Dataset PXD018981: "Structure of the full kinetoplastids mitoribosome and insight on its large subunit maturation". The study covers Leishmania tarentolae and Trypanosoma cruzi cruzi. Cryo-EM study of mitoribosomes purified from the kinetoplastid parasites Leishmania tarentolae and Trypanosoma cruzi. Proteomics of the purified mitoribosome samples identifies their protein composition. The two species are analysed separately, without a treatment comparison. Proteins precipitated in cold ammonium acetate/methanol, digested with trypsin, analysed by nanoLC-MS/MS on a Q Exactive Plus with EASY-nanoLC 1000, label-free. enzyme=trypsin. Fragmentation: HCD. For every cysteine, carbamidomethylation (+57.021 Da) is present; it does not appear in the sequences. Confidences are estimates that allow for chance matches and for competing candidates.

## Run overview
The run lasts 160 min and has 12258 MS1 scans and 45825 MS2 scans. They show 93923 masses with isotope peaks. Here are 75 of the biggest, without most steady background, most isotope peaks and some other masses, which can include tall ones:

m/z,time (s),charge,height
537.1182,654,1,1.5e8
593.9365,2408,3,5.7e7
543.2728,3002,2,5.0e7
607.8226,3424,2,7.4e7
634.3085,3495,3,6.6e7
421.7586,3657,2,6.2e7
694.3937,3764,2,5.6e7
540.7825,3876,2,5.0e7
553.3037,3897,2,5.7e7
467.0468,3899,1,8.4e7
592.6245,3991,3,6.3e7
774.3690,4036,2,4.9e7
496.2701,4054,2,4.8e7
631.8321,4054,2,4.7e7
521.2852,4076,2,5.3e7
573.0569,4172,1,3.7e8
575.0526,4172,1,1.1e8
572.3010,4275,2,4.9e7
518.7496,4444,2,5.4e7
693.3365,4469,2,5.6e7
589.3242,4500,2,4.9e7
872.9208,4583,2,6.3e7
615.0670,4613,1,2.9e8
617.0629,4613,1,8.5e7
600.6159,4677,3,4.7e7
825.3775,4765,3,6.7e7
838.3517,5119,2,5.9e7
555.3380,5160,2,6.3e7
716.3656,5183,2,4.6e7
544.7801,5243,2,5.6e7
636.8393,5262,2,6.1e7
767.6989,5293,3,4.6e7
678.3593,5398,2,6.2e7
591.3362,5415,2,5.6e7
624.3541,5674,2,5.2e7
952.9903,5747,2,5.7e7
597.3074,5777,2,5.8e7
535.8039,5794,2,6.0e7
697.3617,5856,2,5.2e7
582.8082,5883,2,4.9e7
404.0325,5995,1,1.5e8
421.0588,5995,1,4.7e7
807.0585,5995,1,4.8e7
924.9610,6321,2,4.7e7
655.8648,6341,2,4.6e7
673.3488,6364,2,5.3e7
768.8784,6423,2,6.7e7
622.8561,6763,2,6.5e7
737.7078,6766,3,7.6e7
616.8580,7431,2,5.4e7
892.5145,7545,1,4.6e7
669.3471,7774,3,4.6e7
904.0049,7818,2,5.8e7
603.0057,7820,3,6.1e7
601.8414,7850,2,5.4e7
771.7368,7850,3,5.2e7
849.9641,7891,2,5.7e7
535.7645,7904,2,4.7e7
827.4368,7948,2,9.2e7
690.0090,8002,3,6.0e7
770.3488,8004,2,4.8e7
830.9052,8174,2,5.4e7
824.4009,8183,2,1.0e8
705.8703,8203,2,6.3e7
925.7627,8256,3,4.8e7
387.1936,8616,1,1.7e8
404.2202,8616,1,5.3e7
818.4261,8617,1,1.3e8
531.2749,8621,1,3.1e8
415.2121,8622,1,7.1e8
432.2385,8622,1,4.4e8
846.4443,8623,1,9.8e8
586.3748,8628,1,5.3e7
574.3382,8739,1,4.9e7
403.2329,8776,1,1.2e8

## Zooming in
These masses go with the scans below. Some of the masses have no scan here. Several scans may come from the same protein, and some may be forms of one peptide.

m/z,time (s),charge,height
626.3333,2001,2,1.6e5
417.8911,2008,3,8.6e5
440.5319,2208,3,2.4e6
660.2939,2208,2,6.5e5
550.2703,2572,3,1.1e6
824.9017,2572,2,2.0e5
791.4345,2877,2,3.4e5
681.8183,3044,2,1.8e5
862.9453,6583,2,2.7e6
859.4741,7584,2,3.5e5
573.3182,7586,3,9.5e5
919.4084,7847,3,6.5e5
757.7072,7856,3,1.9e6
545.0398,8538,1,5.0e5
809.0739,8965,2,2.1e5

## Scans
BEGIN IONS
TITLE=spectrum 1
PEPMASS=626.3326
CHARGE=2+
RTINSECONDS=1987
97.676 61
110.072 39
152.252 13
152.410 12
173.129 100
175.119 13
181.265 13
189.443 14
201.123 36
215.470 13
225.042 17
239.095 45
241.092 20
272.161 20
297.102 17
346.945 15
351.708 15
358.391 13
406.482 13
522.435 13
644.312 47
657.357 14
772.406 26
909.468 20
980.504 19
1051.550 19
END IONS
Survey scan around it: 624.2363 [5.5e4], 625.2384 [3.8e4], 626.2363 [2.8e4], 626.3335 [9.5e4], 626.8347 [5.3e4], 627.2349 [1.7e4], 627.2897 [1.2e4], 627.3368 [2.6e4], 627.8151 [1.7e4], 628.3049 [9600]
Ranked matches:
1. TVAAHKGEWPR (confidence 0.99)
From: Uncharacterized protein (LtaPh_3510900, A0A640KU04)
Explained peaks: 173.129: a(2), 644.312: y(5), 110.072: immonium H, 201.123: b(2), 772.406: y(6), 909.468: y(7), 272.161: b(3), 1051.550: y(9), 980.504: b(9), 175.119: y(1)

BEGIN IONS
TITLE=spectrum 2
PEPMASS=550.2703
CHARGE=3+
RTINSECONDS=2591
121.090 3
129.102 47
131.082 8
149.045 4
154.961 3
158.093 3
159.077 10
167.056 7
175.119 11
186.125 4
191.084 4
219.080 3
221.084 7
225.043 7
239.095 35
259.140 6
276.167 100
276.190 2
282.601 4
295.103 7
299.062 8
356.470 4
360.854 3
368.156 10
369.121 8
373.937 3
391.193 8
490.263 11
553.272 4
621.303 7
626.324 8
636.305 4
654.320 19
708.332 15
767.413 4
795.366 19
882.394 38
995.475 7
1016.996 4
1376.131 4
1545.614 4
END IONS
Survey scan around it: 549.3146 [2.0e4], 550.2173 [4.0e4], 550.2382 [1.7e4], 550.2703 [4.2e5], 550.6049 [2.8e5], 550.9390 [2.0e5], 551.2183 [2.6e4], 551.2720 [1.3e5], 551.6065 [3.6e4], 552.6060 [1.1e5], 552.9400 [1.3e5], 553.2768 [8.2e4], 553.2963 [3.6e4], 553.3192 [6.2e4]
Ranked matches:
1. TGKTEHLSSSMVDTR (confidence 0.99)
From: 40S ribosomal protein S18, putative (LtaPh_3609421, A0A640KTS0)
Explained peaks: 276.167: y(2), 882.394: y(8), 654.320: b(6), 795.366: y(7), 708.332: y(6), 490.263: y(4), 175.119: y(1), 368.156: int TEH, 159.077: b(2), 131.082: a(2), 391.193: y(3), 626.324: a(6), 621.303: y(5), 995.475: y(9), 259.140: y(2)-NH3, 186.125: int GK, 636.305: b(6)-H2O, 191.084: int SM-CO, 219.080: int SM, 158.093: y(1)-NH3

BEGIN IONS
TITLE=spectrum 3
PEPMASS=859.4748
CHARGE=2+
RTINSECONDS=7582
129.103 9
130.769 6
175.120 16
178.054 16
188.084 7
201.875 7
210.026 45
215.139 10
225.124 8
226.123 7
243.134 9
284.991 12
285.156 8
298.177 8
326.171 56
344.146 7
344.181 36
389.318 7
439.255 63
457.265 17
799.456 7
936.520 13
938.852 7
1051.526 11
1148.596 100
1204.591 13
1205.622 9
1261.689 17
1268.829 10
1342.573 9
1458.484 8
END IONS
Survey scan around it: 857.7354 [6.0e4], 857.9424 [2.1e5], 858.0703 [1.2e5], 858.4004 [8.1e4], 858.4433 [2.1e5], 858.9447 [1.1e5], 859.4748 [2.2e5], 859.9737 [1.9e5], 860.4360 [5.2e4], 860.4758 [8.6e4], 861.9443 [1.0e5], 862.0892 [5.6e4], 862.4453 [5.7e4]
Ranked matches:
1. (ac)-SLTLIPDHFQHIVR (confidence 0.99)
From: 40S ribosomal protein S18, putative (LtaPh_3609421, A0A640KTS0)
Explained peaks: 1148.596: y(9), 439.255: b(4)-H2O, 326.171: b(3)-H2O, 344.181: b(3), 457.265: b(4), 1261.689: y(10), 175.120: y(1), 936.520: y(7), 1051.526: y(8), 215.139: a(2), 243.134: b(2), 225.124: b(2)-H2O, 799.456: y(6)

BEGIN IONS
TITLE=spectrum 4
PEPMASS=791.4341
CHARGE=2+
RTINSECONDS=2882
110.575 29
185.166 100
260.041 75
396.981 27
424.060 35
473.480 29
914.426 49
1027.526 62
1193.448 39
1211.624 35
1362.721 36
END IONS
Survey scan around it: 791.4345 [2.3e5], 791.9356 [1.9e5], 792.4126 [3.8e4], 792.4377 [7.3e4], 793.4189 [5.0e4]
Ranked matches:
1. IVGTAIIDKGNHSEK (confidence 0.60)
2. other (confidence 0.40)
From: Uncharacterized protein (LtaPh_3510900, A0A640KU04), if the peptide is right
Explained peaks: 185.166: a(2), 1027.526: y(9), 914.426: y(8), 1211.624: y(11)

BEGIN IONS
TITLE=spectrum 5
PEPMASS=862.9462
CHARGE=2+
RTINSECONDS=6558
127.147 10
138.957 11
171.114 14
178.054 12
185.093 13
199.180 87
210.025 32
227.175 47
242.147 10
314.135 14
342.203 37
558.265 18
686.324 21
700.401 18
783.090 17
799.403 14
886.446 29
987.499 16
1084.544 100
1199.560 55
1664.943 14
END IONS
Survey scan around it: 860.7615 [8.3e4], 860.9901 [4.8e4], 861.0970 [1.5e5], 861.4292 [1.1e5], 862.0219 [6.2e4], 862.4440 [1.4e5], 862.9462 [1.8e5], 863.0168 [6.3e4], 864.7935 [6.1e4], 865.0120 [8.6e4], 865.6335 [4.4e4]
Ranked matches: unassigned

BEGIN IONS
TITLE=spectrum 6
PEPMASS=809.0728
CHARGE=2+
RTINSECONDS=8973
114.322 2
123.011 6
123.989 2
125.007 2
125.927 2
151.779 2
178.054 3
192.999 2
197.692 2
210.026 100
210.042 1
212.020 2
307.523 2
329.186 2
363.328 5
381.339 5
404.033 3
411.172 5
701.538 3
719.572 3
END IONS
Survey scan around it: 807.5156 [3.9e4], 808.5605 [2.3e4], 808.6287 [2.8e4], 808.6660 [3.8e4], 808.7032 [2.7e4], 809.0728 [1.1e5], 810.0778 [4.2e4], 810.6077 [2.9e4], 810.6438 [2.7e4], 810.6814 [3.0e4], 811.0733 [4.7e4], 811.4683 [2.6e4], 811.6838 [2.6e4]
Ranked matches: unknown

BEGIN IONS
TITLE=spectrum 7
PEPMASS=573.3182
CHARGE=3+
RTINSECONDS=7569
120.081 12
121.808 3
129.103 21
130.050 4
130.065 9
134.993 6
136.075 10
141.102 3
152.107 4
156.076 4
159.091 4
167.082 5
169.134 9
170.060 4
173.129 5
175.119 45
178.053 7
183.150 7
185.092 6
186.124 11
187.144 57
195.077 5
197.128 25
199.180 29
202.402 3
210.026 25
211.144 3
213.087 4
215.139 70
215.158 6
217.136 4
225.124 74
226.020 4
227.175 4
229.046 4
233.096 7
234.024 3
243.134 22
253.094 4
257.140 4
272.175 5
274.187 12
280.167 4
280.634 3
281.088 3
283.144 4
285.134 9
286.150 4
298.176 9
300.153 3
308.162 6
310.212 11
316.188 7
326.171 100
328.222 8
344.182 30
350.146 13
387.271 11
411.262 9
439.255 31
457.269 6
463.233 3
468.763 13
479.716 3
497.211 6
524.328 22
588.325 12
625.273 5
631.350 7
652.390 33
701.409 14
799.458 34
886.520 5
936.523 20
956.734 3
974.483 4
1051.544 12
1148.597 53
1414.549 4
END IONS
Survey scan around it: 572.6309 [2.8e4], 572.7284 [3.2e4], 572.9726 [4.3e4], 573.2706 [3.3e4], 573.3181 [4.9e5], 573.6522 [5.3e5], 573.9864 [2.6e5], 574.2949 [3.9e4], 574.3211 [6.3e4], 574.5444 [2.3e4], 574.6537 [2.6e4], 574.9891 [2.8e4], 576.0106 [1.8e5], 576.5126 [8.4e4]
Same neutral mass as scan 3, in a different charge state and at about the same time. Shared peaks include that scan's b(2), b(3), b(4), y(1), y(6), y(7), y(8) and y(9).
Ranked matches:
1. (ac)-SLTLIPDHFQHIVR (confidence 0.99)
From: 40S ribosomal protein S18, putative (LtaPh_3609421, A0A640KTS0)
Explained peaks: 326.171: b(3)-H2O, 225.124: b(2)-H2O, 215.139: a(2), 1148.597: y(9), 175.119: y(1), 799.458: y(6), 652.390: y(5), 439.255: b(4)-H2O, 344.182: b(3), 199.180: int LI-CO, 524.328: y(4), 243.134: b(2), 936.523: y(7), 350.146: int PDH, 468.763: y(7)++, 1051.544: y(8), 274.187: y(2), 120.081: immonium F, 310.212: int LTL-H2O, 387.271: y(3), 285.134: int HF, 328.222: int LTL, 316.188: a(3), 183.150: int IP-CO, 631.350: y(10)++, 457.269: b(4), 185.092: int PD-CO, 625.273: int PDHFQ, 213.087: int PD, 253.094: int DH, 227.175: int LI, 257.140: int HF-CO, 130.050: b(1), 463.233: int IPDH, 211.144: int IP

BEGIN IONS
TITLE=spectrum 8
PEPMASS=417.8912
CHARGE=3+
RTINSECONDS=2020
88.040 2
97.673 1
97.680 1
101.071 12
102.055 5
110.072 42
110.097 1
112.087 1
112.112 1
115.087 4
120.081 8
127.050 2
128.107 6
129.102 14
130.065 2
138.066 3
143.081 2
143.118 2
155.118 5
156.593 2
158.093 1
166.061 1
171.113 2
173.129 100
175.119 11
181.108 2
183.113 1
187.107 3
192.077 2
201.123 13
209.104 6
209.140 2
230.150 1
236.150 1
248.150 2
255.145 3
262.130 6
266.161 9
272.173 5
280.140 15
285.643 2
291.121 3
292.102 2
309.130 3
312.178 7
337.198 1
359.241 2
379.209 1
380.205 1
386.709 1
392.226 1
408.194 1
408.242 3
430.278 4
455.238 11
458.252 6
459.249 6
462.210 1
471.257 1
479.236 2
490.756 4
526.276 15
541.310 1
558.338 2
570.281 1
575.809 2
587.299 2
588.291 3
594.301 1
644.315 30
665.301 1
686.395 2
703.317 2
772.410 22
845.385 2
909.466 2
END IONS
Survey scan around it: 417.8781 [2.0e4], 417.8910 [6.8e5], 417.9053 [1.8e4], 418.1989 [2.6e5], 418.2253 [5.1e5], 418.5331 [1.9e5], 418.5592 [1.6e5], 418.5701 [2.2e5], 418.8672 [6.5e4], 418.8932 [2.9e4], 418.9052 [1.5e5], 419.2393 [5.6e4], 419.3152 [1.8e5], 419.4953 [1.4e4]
Same neutral mass as scan 1, at another charge. The peaks in common include scan 1's b(2), y(1), y(5), y(6) and y(7).
Ranked matches:
1. TVAAHKGEWPR (confidence 0.99)
From: Uncharacterized protein (LtaPh_3510900, A0A640KU04)
Explained peaks: 173.129: a(2), 110.072: immonium H, 644.315: y(5), 772.410: y(6), 526.276: y(9)++, 280.140: int AAH, 201.123: b(2), 455.238: y(7)++, 175.119: y(1), 266.161: int HK, 209.104: int AH, 458.252: y(3), 272.173: y(2), 102.055: immonium E, 490.756: b(9)++, 115.087: int AA-CO, 255.145: y(2)-NH3, 143.081: int AA, 909.466: y(7), 171.113: int VA, 143.118: int VA-CO, 587.299: y(4), 181.108: int AH-CO, 575.809: y(10)++, 183.113: b(2)-H2O, 158.093: y(1)-NH3, 386.709: y(6)++, 112.087: immonium R-NH3, 379.209: int VAAH, 337.198: int AHK
Another precursor seems to contribute: GNHVAADEFHR [z=3] - 309.130: b(3), 312.178: y(2), 459.249: y(3), 479.236: b(5), 588.291: y(4), 665.301: b(7), 703.317: y(5), 845.385: y(7)

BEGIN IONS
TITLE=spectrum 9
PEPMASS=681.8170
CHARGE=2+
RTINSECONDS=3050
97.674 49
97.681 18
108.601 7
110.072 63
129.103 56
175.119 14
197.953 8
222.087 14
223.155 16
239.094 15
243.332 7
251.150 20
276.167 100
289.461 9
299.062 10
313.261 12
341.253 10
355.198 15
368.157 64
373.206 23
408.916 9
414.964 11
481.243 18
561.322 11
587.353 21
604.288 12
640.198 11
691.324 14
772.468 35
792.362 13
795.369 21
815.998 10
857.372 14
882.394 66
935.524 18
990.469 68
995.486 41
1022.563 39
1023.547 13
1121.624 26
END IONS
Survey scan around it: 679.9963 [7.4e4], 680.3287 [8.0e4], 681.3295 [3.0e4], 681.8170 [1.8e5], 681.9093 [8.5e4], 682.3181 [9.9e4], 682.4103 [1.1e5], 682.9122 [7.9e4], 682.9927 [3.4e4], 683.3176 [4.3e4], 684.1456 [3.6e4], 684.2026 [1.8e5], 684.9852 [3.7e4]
Relative to scan 2, the neutral mass is about 286.17 Da lighter. The peaks in common include that scan's y(1), y(2), y(7), y(8) and y(9). Shifted by that mass: scan 2's b(6) to 368.157 (b(3) here).
Ranked matches:
1. TEHLSSSMVDTR (confidence 0.90)
From: 40S ribosomal protein S18, putative (LtaPh_3609421, A0A640KTS0)
Explained peaks: 276.167: y(2), 882.394: y(8), 368.157: b(3), 110.072: immonium H, 995.486: y(9), 795.369: y(7), 481.243: b(4), 175.119: y(1)
Another precursor seems to contribute: KLVSYGKPLTTR [z=2] - 341.253: b(3), 587.353: y(5), 772.468: y(7), 1022.563: y(9)

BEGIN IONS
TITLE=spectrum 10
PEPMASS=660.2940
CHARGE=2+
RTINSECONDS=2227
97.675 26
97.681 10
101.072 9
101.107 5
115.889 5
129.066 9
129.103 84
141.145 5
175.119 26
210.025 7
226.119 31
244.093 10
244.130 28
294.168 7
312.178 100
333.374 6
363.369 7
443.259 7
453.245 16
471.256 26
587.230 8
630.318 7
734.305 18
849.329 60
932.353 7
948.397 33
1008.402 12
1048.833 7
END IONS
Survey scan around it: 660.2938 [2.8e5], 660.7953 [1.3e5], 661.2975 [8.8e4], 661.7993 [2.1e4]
Ranked matches:
1. GADKVDFCDHR (confidence 0.99)
From: Uncharacterized protein (LtaPh_3510900, A0A640KU04)
Explained peaks: 312.178: y(2), 849.329: y(6), 948.397: y(7), 244.130: int DK, 471.256: b(5), 175.119: y(1), 734.305: y(5), 453.245: b(5)-H2O, 1008.402: b(9), 244.093: b(3), 129.066: b(2), 101.072: a(2), 587.230: y(4), 443.259: a(5), 294.168: y(2)-H2O, 101.107: immonium K

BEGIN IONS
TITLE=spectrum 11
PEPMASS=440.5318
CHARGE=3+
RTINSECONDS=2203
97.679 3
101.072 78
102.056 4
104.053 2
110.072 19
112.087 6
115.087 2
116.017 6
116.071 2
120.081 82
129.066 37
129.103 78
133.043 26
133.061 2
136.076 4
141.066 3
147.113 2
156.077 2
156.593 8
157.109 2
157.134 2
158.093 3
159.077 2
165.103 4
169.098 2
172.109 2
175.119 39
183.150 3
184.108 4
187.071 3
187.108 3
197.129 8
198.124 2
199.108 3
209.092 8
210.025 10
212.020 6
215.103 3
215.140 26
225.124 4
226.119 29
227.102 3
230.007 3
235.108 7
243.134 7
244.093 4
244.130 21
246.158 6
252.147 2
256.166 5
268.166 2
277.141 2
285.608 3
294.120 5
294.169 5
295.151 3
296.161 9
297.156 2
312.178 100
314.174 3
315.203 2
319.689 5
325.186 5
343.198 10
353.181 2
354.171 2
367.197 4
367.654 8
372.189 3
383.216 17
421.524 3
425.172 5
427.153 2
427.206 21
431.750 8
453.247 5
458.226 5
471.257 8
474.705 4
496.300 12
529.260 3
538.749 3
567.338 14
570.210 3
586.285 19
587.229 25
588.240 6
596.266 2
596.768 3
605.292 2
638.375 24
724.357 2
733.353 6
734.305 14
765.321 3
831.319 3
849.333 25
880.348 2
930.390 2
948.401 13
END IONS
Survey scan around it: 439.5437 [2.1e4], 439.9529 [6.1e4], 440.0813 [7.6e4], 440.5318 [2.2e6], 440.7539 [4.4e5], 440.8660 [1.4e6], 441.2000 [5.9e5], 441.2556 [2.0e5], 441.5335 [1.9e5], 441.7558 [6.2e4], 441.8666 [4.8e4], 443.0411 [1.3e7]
Same neutral mass as scan 10, in a different charge state and at about the same time. The peaks in common include that scan's b(2), b(3), b(5), y(1), y(2), y(5), y(6) and y(7).
Ranked matches:
1. GADKVDFCDHR (confidence 0.99)
From: Uncharacterized protein (LtaPh_3510900, A0A640KU04)
Explained peaks: 312.178: y(2), 120.081: immonium F, 101.072: a(2), 175.119: y(1), 129.066: b(2), 133.043: immonium C(cam), 849.333: y(6), 244.130: int DK, 427.206: y(3), 586.285: b(6), 110.072: immonium H, 734.305: y(5), 948.401: y(7), 343.198: int DKV, 471.257: b(5), 367.654: y(5)++, 156.593: y(2)++, 733.353: b(7), 112.087: immonium R-NH3, 458.226: int DKVD, 453.247: b(5)-H2O, 294.169: y(2)-H2O, 294.120: y(4)++, 425.172: y(6)++, 474.705: y(7)++, 244.093: b(3), 538.749: y(8)++, 215.103: int VD, 372.189: b(4), 570.210: y(4)-NH3, 158.093: y(1)-NH3, 831.319: y(6)-H2O, 295.151: y(2)-NH3, 187.071: int AD, 285.608: y(4)-NH3++, 421.524: y(10)+++, 187.108: int VD-CO, 596.768: y(9)++ isotope, 596.266: y(9)++, 157.109: y(1)-H2O, 159.077: int AD-CO, 930.390: y(7)-H2O
Another precursor seems to contribute: ELAALHAR [z=2] - 243.134: b(2), 246.158: y(2), 314.174: b(3), 383.216: y(3), 496.300: y(4), 567.338: y(5), 638.375: y(6)

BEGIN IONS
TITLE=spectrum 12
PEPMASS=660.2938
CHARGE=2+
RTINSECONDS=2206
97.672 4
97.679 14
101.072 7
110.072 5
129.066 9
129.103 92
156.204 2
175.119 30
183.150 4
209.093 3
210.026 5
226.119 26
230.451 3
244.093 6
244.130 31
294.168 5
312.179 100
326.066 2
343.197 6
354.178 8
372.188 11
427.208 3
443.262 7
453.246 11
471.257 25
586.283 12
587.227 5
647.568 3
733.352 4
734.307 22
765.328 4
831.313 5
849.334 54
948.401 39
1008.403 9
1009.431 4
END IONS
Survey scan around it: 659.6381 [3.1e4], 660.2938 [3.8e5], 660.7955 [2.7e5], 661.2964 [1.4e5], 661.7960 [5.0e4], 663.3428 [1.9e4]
Same precursor as scan 10 and at about the same time. Recurring here: scan 10's b(3), b(5), b(9), y(1), y(2), y(5), y(6) and y(7).
Ranked matches:
1. GADKVDFCDHR (confidence 0.99)
From: Uncharacterized protein (LtaPh_3510900, A0A640KU04)
Explained peaks: 312.179: y(2), 849.334: y(6), 948.401: y(7), 244.130: int DK, 175.119: y(1), 471.257: b(5), 734.307: y(5), 586.283: b(6), 453.246: b(5)-H2O, 372.188: b(4), 1008.403: b(9), 129.066: b(2), 354.178: b(4)-H2O, 443.262: a(5), 101.072: a(2), 244.093: b(3), 343.197: int DKV, 294.168: y(2)-H2O, 110.072: immonium H, 831.313: y(6)-H2O, 733.352: b(7), 427.208: y(3)

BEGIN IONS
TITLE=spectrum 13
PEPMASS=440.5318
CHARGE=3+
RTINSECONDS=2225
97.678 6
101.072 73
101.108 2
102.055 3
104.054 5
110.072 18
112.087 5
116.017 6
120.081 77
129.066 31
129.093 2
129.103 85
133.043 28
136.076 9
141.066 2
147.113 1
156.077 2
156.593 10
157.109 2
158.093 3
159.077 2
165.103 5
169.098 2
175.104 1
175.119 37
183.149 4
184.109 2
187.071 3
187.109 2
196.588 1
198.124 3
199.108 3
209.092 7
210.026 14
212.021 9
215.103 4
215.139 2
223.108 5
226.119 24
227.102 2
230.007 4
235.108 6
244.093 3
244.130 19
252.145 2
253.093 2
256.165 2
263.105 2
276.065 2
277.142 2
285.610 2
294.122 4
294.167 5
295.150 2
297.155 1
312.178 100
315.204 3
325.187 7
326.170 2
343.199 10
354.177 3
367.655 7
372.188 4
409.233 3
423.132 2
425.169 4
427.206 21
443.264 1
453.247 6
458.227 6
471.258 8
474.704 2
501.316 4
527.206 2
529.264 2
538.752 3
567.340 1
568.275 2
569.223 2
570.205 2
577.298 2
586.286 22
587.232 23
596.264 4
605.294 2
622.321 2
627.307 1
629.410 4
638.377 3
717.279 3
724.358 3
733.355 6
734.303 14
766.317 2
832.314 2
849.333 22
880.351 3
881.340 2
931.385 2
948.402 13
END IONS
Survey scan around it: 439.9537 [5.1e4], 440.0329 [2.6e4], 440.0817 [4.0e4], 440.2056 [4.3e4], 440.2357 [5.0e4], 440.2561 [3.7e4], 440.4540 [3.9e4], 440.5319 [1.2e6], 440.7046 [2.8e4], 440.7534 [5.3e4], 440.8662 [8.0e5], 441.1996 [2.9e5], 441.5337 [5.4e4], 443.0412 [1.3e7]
Same precursor as scan 11 and at about the same time. Shared peaks include that scan's y(5), y(5)++, y(6), y(6)++, y(7), y(7)++, y(8)++ and y(9)++.
Ranked matches:
1. GADKVDFCDHR (confidence 0.99)
From: Uncharacterized protein (LtaPh_3510900, A0A640KU04)
Explained peaks: 312.178: y(2), 120.081: immonium F, 101.072: a(2), 175.119: y(1), 129.066: b(2), 133.043: immonium C(cam), 587.232: y(4), 849.333: y(6), 586.286: b(6), 427.206: y(3), 244.130: int DK, 110.072: immonium H, 734.303: y(5), 948.402: y(7), 343.199: int DKV, 156.593: y(2)++, 471.258: b(5), 367.655: y(5)++, 453.247: b(5)-H2O, 733.355: b(7), 458.227: int DKVD, 235.108: int DF-CO, 294.167: y(2)-H2O, 112.087: immonium R-NH3, 294.122: y(4)++, 425.169: y(6)++, 215.103: int VD, 372.188: b(4), 596.264: y(9)++, 244.093: b(3), 538.752: y(8)++, 187.071: int AD, 158.093: y(1)-NH3, 354.177: b(4)-H2O, 717.279: y(5)-NH3, 474.704: y(7)++, 285.610: y(4)-NH3++, 253.093: int DH, 187.109: int VD-CO, 157.109: y(1)-H2O, 832.314: y(6)-NH3, 423.132: int DFC, 263.105: int DF, 276.065: int CD, 101.108: immonium K, 568.275: b(6)-H2O, 569.223: y(4)-H2O, 295.150: y(2)-NH3, 159.077: int AD-CO, 570.205: y(4)-NH3, 443.264: a(5)

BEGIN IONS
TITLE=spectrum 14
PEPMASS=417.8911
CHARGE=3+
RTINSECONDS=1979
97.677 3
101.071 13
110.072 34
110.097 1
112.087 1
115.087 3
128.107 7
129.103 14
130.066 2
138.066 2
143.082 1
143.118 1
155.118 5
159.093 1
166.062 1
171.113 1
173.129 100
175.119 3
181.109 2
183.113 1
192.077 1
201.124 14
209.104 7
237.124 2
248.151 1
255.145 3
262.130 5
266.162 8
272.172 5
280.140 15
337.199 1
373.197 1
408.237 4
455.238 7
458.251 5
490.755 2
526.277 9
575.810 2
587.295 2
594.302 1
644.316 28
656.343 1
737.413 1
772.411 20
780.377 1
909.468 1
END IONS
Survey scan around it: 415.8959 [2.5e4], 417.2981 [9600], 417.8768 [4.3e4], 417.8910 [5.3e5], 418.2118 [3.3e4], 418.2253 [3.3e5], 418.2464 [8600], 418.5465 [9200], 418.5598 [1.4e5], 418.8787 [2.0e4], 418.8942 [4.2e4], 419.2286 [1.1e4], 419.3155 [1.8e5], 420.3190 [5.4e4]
Same precursor as scan 8. Recurring here: scan 8's y(3), y(4), y(5), y(6), y(7), y(7)++, y(9)++ and y(10)++.
Ranked matches:
1. TVAAHKGEWPR (confidence 0.99)
From: Uncharacterized protein (LtaPh_3510900, A0A640KU04)
Explained peaks: 173.129: a(2), 110.072: immonium H, 644.316: y(5), 772.411: y(6), 280.140: int AAH, 201.124: b(2), 526.277: y(9)++, 266.162: int HK, 455.238: y(7)++, 209.104: int AH, 458.251: y(3), 272.172: y(2), 408.237: int AAHK, 115.087: int AA-CO, 175.119: y(1), 255.145: y(2)-NH3, 490.755: b(9)++, 181.109: int AH-CO, 587.295: y(4), 575.810: y(10)++, 909.468: y(7), 171.113: int VA, 337.199: int AHK, 143.082: int AA, 143.118: int VA-CO, 112.087: immonium R-NH3, 183.113: b(2)-H2O, 159.093: immonium W

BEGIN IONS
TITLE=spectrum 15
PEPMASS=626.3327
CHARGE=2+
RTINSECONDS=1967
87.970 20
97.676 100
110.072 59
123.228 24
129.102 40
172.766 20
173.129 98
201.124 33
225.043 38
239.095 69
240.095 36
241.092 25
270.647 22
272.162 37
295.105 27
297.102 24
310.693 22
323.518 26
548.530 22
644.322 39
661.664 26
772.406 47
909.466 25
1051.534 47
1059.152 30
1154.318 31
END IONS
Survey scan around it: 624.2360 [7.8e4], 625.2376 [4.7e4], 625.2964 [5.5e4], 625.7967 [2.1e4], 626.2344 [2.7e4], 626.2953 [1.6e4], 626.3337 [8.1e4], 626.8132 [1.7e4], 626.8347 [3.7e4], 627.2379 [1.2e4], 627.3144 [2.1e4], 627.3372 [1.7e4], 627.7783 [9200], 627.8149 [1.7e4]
Same precursor as scan 1 and at about the same time. The peaks in common include that scan's b(2), b(3), y(5), y(6), y(7) and y(9).
Ranked matches:
1. TVAAHKGEWPR (confidence 0.99)
From: Uncharacterized protein (LtaPh_3510900, A0A640KU04)
Explained peaks: 173.129: a(2), 110.072: immonium H, 772.406: y(6), 1051.534: y(9), 644.322: y(5), 272.162: b(3), 201.124: b(2), 909.466: y(7)

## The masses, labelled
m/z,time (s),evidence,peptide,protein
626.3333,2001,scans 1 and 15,TVAAHKGEWPR,Uncharacterized protein (A0A640KU04)
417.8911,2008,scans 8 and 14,TVAAHKGEWPR,Uncharacterized protein (A0A640KU04)
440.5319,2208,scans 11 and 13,GADKVDFCDHR,Uncharacterized protein (A0A640KU04)
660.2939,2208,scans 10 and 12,GADKVDFCDHR,Uncharacterized protein (A0A640KU04)
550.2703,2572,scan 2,TGKTEHLSSSMVDTR,"40S ribosomal protein S18, putative (A0A640KTS0)"
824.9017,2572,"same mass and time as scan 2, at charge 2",TGKTEHLSSSMVDTR,"40S ribosomal protein S18, putative (A0A640KTS0)"
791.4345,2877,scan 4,IVGTAIIDKGNHSEK (uncertain),"Uncharacterized protein (A0A640KU04), if the peptide is right"
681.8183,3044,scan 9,TEHLSSSMVDTR,"40S ribosomal protein S18, putative (A0A640KTS0)"
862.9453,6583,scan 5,not assigned,-
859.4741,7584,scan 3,(ac)-SLTLIPDHFQHIVR,"40S ribosomal protein S18, putative (A0A640KTS0)"
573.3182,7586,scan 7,(ac)-SLTLIPDHFQHIVR,"40S ribosomal protein S18, putative (A0A640KTS0)"
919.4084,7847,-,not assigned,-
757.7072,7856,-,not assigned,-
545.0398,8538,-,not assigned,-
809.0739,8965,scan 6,not assigned,-

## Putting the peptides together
- Scans 1, 8, 10, 11, 12, 13, 14 and 15: 2 peptides of Uncharacterized protein (LtaPh_3510900, A0A640KU04). These scans cover residues 705-726 of its 805 residues. Scan 4 may belong here too.
- Scans 2, 3, 7 and 9: 3 peptides of 40S ribosomal protein S18, putative (LtaPh_3609421, A0A640KTS0). These scans cover residues 66-79 and 157-171 of its 217 residues.